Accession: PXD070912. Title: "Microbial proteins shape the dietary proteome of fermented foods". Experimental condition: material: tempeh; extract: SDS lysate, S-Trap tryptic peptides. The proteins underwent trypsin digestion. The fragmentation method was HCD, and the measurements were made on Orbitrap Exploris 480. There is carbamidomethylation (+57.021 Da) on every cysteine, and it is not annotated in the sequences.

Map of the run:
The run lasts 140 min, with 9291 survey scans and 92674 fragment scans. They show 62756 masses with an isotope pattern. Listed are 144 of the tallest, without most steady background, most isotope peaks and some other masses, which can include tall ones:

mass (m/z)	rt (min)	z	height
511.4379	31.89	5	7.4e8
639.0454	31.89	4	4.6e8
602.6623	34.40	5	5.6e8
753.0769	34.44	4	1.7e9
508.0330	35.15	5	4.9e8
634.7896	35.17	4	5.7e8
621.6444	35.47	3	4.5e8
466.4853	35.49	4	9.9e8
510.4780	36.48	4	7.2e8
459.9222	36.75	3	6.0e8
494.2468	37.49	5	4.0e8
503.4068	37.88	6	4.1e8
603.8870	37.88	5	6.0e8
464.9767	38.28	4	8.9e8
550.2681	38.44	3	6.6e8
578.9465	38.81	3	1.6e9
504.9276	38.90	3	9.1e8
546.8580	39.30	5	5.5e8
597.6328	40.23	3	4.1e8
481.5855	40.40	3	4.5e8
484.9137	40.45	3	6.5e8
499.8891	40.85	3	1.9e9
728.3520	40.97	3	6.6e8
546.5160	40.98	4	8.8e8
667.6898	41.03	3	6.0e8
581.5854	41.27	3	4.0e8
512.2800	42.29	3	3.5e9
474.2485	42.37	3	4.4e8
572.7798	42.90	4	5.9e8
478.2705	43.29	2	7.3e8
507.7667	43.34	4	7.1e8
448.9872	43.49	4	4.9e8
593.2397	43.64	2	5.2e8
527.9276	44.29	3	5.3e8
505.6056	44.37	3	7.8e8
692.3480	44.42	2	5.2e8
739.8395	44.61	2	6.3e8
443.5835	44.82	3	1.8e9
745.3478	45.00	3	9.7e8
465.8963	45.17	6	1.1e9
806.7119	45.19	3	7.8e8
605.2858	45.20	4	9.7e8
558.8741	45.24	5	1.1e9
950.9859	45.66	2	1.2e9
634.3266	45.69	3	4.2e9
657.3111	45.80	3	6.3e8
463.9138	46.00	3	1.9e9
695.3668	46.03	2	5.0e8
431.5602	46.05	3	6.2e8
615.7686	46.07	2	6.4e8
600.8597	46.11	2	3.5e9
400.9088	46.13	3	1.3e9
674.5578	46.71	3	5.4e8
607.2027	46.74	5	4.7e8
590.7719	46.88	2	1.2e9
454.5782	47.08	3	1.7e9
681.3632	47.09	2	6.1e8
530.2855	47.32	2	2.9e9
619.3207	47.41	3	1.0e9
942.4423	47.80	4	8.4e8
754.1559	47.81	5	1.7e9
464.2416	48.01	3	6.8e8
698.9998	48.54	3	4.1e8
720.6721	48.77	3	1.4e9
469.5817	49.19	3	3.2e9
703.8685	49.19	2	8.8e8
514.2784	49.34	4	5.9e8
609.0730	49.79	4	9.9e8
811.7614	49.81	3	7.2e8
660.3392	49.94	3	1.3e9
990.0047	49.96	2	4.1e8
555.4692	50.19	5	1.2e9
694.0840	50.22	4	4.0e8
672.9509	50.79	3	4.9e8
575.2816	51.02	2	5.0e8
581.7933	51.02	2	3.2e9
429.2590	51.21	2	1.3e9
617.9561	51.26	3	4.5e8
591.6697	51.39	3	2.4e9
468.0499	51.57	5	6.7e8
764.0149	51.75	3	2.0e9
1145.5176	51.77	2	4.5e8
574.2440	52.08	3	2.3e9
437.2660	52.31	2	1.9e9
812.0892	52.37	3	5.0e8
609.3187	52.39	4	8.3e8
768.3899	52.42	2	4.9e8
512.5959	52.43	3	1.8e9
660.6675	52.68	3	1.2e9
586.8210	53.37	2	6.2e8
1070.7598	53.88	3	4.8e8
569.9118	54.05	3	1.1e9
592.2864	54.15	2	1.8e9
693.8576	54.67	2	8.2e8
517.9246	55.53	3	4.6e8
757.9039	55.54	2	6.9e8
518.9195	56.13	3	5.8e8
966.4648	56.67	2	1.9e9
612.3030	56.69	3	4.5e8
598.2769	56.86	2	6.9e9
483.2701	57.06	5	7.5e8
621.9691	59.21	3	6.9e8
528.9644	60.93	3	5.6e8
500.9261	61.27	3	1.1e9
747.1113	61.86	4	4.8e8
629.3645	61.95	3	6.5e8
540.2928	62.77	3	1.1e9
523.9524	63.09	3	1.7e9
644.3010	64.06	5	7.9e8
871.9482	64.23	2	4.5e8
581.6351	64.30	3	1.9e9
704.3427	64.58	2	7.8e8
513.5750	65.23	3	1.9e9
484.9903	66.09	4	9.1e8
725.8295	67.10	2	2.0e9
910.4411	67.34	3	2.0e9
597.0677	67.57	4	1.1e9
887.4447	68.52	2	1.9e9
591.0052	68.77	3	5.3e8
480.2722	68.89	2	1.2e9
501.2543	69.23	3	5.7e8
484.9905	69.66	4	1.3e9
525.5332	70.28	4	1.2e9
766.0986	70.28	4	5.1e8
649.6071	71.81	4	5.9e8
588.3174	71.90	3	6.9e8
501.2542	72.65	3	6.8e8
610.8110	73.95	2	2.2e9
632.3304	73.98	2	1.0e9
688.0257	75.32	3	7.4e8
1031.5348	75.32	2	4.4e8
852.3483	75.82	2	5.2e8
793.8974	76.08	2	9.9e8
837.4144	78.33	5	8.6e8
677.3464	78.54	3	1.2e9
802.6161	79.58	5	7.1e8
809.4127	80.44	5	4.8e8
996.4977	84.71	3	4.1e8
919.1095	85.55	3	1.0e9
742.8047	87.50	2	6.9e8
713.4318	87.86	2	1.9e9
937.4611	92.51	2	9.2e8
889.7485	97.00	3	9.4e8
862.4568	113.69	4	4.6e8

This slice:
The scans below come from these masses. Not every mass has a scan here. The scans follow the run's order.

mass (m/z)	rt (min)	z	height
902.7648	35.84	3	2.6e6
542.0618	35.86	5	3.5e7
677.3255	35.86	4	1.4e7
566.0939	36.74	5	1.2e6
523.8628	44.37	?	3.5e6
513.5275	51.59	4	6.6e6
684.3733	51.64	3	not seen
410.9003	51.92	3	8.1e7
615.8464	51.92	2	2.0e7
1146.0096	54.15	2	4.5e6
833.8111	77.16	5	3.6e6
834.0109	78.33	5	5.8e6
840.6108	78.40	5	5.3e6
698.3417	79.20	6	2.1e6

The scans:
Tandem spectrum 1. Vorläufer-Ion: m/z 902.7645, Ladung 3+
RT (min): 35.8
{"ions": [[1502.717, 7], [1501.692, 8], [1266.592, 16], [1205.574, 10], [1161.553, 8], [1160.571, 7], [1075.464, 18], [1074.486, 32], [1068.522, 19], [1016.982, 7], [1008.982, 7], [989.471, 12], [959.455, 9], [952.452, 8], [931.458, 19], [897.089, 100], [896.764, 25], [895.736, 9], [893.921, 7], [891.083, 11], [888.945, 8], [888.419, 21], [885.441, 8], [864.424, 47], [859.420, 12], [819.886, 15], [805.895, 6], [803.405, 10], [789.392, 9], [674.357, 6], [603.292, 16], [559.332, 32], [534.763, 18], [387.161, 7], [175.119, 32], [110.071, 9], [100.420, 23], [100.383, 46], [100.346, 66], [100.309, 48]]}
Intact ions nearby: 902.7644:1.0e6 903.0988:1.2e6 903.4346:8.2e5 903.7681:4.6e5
Proposed sequence: DRDFGVVAEQQQQHHQEDQQKR, very high, 99%
Annotation: [(110.071, "imm H"), (175.119, "y(1)"), (387.161, "b(3)"), (534.763, "y(8)++"), (559.332, "y(4)"), (603.292, "y(9)++"), (674.357, "y(5)"), (789.392, "b(7)"), (803.405, "y(6)"), (819.886, "b(14)++"), (859.420, "y(13)++"), (864.424, "y(21)+++"), (888.419, "b(15)++"), (896.764, "precursor-H2O+++"), (897.089, "precursor-NH3+++"), (931.458, "y(7)"), (952.452, "b(16)++"), (959.455, "y(15)++"), (989.471, "b(9)"), (1008.982, "y(16)++"), (1016.982, "b(17)++"), (1068.522, "y(8)"), (1074.486, "b(18)++"), (1160.571, "y(19)++"), (1205.574, "y(9)"), (1266.592, "b(21)++"), (1501.692, "b(13)")]

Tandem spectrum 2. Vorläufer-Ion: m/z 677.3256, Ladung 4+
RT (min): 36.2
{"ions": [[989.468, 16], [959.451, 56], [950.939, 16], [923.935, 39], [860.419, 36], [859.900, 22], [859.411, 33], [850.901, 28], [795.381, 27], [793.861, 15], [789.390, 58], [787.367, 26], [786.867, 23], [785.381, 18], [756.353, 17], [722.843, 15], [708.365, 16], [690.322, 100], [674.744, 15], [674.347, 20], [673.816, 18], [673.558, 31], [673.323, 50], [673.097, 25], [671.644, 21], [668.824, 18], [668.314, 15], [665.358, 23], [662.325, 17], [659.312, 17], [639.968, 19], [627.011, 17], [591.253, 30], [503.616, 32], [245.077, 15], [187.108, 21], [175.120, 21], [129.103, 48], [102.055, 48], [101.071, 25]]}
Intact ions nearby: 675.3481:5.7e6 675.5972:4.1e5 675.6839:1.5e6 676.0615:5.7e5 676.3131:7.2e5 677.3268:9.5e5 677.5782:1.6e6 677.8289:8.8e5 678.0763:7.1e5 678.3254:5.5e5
The same neutral mass as scan 1, in a different charge state and at about the same time. Shared peaks include scan 1's b(7), b(9), y(1), y(13)++ and y(15)++.
Proposed sequence: DRDFGVVAEQQQQHHQEDQQKR, high, 90%
Annotation: [(101.071, "imm Q"), (102.055, "imm E"), (175.120, "y(1)"), (245.077, "int ED"), (591.253, "b(5)"), (639.968, "y(15)+++"), (662.325, "a(6)"), (690.322, "b(6)"), (722.843, "y(11)-NH3++"), (786.867, "y(12)-NH3++"), (787.367, "y(12)-NH3++ 13C"), (789.390, "b(7)"), (795.381, "y(12)++"), (850.901, "y(13)-NH3++"), (859.411, "y(13)++"), (860.419, "b(8)"), (923.935, "y(14)++"), (950.939, "y(15)-NH3++"), (959.451, "y(15)++"), (989.468, "b(9)")]

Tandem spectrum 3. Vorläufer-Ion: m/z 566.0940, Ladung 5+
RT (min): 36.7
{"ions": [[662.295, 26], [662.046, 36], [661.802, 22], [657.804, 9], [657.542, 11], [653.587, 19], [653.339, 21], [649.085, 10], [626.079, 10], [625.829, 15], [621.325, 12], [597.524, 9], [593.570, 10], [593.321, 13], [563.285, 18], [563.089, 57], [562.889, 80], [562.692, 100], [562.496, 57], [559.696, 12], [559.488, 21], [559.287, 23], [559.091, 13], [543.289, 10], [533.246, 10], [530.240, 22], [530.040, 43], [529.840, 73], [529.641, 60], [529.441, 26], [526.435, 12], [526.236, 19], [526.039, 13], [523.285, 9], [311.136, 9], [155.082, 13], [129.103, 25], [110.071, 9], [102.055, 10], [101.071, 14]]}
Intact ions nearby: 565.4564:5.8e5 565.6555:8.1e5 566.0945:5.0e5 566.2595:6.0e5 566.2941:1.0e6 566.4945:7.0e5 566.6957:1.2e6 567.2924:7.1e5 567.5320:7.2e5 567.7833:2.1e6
Proposed sequence: QAQETVHQAQKETATKAQKDISETR, low, 60%
Annotation: [(101.071, "a(1)"), (102.055, "imm E"), (110.071, "imm H"), (311.136, "b(3)-NH3"), (562.496, "precursor-H2O^5"), (562.692, "precursor-NH3^5"), (562.889, "precursor-NH3^5 13C"), (563.089, "precursor-NH3^5 13C2"), (563.285, "precursor-NH3^5 13C3")]

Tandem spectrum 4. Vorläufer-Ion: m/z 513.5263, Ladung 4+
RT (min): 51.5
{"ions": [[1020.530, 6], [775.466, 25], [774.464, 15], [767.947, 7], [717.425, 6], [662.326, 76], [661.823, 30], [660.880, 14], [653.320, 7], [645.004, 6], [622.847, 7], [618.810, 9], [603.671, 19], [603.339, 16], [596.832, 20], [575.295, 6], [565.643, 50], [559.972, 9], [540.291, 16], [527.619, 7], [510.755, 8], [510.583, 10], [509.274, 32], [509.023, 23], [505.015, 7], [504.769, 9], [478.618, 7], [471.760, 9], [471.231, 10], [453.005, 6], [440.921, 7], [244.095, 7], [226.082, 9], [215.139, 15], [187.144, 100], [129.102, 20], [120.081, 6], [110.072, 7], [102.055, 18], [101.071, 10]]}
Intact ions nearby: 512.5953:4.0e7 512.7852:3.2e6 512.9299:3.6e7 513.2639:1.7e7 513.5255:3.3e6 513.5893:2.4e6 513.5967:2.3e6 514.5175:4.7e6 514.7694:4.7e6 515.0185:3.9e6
Proposed sequence: ENICTLKLHENIARPSR, very high, 99%
Annotation: [(102.055, "a(1)"), (110.072, "imm H"), (226.082, "b(2)-H2O"), (244.095, "b(2)"), (440.921, "y(11)+++"), (471.760, "y(8)++"), (478.618, "y(12)+++"), (509.023, "precursor-H2O++++"), (509.274, "precursor-NH3++++"), (540.291, "y(9)++"), (565.643, "y(14)+++"), (596.832, "y(10)++"), (603.339, "y(15)+++"), (603.671, "y(15)+++ 13C"), (660.880, "y(11)++"), (717.425, "y(12)++"), (767.947, "y(13)++")]

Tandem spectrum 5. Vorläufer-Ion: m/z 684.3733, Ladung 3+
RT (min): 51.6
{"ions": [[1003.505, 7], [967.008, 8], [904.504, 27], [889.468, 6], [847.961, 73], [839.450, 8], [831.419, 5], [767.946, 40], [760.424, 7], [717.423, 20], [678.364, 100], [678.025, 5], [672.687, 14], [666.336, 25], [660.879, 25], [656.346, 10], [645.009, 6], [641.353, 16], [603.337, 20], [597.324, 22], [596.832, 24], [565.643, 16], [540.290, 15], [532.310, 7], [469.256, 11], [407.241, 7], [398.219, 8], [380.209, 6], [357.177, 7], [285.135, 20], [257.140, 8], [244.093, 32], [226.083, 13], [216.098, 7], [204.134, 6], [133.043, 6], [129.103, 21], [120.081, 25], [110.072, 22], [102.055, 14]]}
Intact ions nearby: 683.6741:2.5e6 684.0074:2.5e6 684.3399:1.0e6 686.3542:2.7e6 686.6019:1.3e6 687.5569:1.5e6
The same neutral mass as scan 4, in a different charge state and at about the same time. Shared peaks include that scan's b(2), y(9)++, y(10)++, y(11)++, y(12)++, y(13)++, y(14)+++ and y(15)+++.
Proposed sequence: ENICTLKLHENIARPSR, high, 90%
Annotation: [(102.055, "a(1)"), (110.072, "imm H"), (133.043, "imm C(cam)"), (216.098, "a(2)"), (226.083, "b(2)-H2O"), (244.093, "b(2)"), (357.177, "b(3)"), (407.241, "y(7)++"), (540.290, "y(9)++"), (565.643, "y(14)+++"), (596.832, "y(10)++"), (603.337, "y(15)+++"), (641.353, "y(16)+++"), (660.879, "y(11)++"), (678.364, "precursor-H2O+++"), (717.423, "y(12)++"), (767.946, "y(13)++"), (839.450, "y(14)-NH3++"), (847.961, "y(14)++"), (904.504, "y(15)++")]

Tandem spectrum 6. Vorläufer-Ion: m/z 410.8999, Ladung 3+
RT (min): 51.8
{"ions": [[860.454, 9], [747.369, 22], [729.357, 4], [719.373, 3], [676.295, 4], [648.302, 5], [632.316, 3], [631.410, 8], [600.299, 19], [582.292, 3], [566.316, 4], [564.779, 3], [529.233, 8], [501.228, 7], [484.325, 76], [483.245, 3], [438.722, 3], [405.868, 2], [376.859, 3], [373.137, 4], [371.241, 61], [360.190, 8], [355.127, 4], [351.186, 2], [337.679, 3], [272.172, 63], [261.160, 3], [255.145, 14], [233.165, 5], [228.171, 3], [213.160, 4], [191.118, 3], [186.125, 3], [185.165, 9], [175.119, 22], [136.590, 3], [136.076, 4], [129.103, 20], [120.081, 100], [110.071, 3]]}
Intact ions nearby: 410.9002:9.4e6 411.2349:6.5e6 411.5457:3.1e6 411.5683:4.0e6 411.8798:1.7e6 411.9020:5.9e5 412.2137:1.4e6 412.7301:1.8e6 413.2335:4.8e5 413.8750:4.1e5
Proposed sequence: VKEGDAFLVPR, very high, 99%
Annotation: [(120.081, "imm F"), (136.590, "y(2)++"), (175.119, "y(1)"), (185.165, "int LV-CO"), (186.125, "y(3)++"), (213.160, "int LV"), (228.171, "b(2)"), (233.165, "int FL-CO"), (255.145, "y(2)-NH3"), (261.160, "int FL"), (272.172, "y(2)"), (371.241, "y(3)"), (373.137, "int EGDA"), (484.325, "y(4)"), (566.316, "y(10)++"), (582.292, "b(6)-H2O"), (600.299, "b(6)"), (719.373, "a(7)"), (729.357, "b(7)-H2O"), (747.369, "b(7)"), (860.454, "b(8)")]

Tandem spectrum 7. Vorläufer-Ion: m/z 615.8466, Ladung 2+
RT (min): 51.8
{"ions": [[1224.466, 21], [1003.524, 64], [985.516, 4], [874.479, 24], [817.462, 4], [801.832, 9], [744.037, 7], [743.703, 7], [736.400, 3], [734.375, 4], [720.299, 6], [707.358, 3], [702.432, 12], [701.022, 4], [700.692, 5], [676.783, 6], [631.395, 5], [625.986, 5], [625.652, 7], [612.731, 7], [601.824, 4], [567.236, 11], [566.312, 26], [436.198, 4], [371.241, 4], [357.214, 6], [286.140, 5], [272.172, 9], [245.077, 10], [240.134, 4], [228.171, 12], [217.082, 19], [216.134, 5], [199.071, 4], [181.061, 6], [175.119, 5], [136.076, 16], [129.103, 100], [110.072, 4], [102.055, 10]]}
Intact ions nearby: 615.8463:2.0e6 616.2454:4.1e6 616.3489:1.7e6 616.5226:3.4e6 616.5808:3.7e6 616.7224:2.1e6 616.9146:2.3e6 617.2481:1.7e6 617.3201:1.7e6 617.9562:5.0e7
The same neutral mass as scan 6, at another charge and at about the same time. The peaks in common include scan 6's b(2), y(1), y(2), y(3) and y(10)++.
Proposed sequence: VKEGDAFLVPR, very high, 99%
Annotation: [(102.055, "imm E"), (175.119, "y(1)"), (228.171, "b(2)"), (272.172, "y(2)"), (357.214, "b(3)"), (371.241, "y(3)"), (566.312, "y(10)++"), (631.395, "y(5)"), (702.432, "y(6)"), (817.462, "y(7)"), (874.479, "y(8)"), (985.516, "y(9)-H2O"), (1003.524, "y(9)")]

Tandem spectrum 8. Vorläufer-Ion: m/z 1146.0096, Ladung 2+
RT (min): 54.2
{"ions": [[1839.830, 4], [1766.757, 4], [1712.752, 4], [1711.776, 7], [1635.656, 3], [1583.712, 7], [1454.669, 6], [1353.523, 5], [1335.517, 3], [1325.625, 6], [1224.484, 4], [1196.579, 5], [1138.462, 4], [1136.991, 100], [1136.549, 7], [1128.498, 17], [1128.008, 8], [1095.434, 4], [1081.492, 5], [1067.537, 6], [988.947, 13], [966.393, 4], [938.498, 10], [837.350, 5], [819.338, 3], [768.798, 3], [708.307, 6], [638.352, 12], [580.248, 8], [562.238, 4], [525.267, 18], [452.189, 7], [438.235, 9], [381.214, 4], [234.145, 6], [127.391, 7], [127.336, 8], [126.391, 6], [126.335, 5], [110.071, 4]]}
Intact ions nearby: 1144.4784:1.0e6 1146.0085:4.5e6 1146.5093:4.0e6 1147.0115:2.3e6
Proposed sequence: QGQHQQEEEEEGGSVLSGFSK selected as M+1, high, 90%
Annotation: [(110.071, "imm H"), (234.145, "y(2)"), (381.214, "y(3)"), (438.235, "y(4)"), (525.267, "y(5)"), (562.238, "b(5)-NH3"), (638.352, "y(6)"), (768.798, "b(14)-NH3++"), (819.338, "b(7)-NH3"), (938.498, "y(10)"), (988.947, "y(18)++"), (1067.537, "y(11)"), (1081.492, "y(20)++"), (1196.579, "y(12)"), (1325.625, "y(13)"), (1335.517, "b(11)-NH3"), (1454.669, "y(14)"), (1583.712, "y(15)"), (1635.656, "b(15)-NH3"), (1711.776, "y(16)"), (1839.830, "y(17)")]

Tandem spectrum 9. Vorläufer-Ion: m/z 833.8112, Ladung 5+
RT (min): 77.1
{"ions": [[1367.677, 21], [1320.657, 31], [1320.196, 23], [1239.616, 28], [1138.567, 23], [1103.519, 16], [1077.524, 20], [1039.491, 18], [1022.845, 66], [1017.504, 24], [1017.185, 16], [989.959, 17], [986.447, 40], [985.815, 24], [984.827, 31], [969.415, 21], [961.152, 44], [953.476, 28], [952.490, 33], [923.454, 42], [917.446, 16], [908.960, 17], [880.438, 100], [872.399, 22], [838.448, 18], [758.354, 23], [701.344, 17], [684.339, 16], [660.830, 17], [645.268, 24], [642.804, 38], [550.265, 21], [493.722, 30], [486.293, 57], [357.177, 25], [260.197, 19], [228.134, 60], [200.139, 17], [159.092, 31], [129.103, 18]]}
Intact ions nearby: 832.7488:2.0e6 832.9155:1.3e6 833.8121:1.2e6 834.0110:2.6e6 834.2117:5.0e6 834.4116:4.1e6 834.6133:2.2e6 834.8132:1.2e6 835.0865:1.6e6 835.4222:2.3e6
Proposed sequence: LNECQLNNLNALEPDHRVES[Dehydrated]EGGLIQTWNSQHPELK, low, 50% / LNECQLNNLNALEPDHRVESE[Dehydrated]GGLIQTWNSQHPELK, very low, 25%
The peaks do not settle the modification site.
Annotation (first sequence): [(129.103, "y(1)-H2O"), (159.092, "imm W"), (200.139, "a(2)"), (228.134, "b(2)"), (260.197, "y(2)"), (357.177, "b(3)"), (486.293, "y(4)"), (645.268, "b(5)"), (684.339, "y(11)++"), (758.354, "b(6)"), (838.448, "y(7)"), (872.399, "b(7)"), (880.438, "y(23)+++"), (923.454, "y(24)+++"), (952.490, "y(8)"), (953.476, "y(17)++"), (961.152, "y(25)+++"), (969.415, "b(8)-NH3"), (984.827, "y(26)+++"), (986.447, "b(8)"), (1022.845, "y(27)+++"), (1138.567, "y(9)"), (1239.616, "y(10)"), (1367.677, "y(11)")]

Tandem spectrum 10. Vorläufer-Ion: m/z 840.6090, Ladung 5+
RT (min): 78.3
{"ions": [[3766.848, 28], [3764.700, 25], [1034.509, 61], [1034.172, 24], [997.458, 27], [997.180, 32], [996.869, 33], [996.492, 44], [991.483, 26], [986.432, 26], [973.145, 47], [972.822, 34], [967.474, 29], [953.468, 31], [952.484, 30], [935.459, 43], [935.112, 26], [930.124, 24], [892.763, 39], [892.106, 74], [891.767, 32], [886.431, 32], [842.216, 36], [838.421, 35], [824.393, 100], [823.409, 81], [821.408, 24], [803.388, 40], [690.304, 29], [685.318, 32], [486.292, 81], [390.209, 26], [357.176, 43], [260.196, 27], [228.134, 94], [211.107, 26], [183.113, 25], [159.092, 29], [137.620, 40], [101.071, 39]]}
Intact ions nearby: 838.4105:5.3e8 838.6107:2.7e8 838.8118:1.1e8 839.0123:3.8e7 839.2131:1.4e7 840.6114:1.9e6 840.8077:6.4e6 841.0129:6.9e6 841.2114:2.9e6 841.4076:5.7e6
Proposed sequence: LNECQLNNLNALEPDHRVESEGGLIQTW[Oxidation]NSQHPELK, very low, 25% / LNECQLNNLNALEP[Oxidation]DHRVESEGGLIQTWNSQHPELK, very low, 10%
The peaks do not settle the modification site.
Annotation (first sequence): [(101.071, "imm Q"), (159.092, "imm W"), (211.107, "b(2)-NH3"), (228.134, "b(2)"), (260.196, "y(2)"), (357.176, "b(3)"), (486.292, "y(4)"), (821.408, "y(7)-NH3"), (891.767, "y(23)+++"), (892.106, "y(23)+++ 13C"), (935.459, "y(8)-NH3"), (952.484, "y(8)"), (986.432, "b(8)"), (1034.172, "y(27)+++"), (1034.509, "y(27)+++ 13C")]

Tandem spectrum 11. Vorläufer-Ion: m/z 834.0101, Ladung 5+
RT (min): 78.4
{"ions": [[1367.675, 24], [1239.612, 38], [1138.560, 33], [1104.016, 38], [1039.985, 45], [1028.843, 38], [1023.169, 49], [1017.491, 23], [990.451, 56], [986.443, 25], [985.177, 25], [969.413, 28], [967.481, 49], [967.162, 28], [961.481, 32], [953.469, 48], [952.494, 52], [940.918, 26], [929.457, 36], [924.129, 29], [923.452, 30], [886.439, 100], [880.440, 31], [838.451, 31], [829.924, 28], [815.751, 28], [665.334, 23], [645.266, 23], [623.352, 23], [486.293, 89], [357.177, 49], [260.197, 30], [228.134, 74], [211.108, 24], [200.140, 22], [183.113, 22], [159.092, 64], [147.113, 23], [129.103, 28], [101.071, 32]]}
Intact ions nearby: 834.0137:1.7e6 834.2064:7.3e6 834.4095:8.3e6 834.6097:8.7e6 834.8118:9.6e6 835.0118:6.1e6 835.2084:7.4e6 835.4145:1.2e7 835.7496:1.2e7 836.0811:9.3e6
Proposed sequence: unidentified

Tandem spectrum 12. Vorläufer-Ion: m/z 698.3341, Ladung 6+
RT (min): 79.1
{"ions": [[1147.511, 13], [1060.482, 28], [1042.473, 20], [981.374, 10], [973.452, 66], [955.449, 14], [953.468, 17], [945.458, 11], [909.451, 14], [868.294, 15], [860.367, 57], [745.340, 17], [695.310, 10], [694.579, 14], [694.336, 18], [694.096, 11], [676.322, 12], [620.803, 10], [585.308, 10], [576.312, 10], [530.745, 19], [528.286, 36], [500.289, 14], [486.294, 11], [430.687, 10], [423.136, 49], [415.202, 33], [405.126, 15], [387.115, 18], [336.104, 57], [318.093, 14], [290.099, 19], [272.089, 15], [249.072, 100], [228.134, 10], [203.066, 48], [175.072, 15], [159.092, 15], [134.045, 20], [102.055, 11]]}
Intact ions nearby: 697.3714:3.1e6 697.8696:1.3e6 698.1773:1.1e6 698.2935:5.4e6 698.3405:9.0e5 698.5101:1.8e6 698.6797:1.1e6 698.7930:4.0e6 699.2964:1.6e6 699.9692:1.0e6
Proposed sequence: LNECQLNNLN[Deamidated]ALEPDHRVESEGGLIQTWN[Deamidated]SQHPELK, very low, 10% / LNECQLN[Deamidated]NLNALEPDHRVESEGGLIQTWN[Deamidated]SQHPELK, very low, 10% / LNECQLNN[Deamidated]LNALEPDHRVESEGGLIQTWN[Deamidated]SQHPELK, very low, 5% / LNECQLNNLNALEPDHRVESEGGLIQTWN[Deamidated]SQHPELK selected as M+1, very low, 5%
Annotation (first sequence): [(102.055, "imm E"), (159.092, "imm W"), (228.134, "b(2)"), (486.294, "y(4)"), (620.803, "y(10)++"), (676.322, "y(11)-NH3++"), (953.468, "y(8)")]

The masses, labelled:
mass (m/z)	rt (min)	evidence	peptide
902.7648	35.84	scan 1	DRDFGVVAEQQQQHHQEDQQKR
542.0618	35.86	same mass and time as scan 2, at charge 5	DRDFGVVAEQQQQHHQEDQQKR
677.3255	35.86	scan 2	DRDFGVVAEQQQQHHQEDQQKR
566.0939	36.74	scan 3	QAQETVHQAQKETATKAQKDISETR (uncertain)
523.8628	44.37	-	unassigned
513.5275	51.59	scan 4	ENICTLKLHENIARPSR
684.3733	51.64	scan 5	ENICTLKLHENIARPSR
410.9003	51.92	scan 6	VKEGDAFLVPR
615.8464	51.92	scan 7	VKEGDAFLVPR
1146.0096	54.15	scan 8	QGQHQQEEEEEGGSVLSGFSK selected as M+1
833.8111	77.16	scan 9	LNECQLNNLNALEPDHRVES[Dehydrated]EGGLIQTWNSQHPELK (uncertain)
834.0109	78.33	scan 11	unassigned
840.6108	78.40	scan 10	LNECQLNNLNALEPDHRVESEGGLIQTW[Oxidation]NSQHPELK (only a guess)
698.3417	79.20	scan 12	LNECQLNNLN[Deamidated]ALEPDHRVESEGGLIQTWN[Deamidated]SQHPELK (only a guess)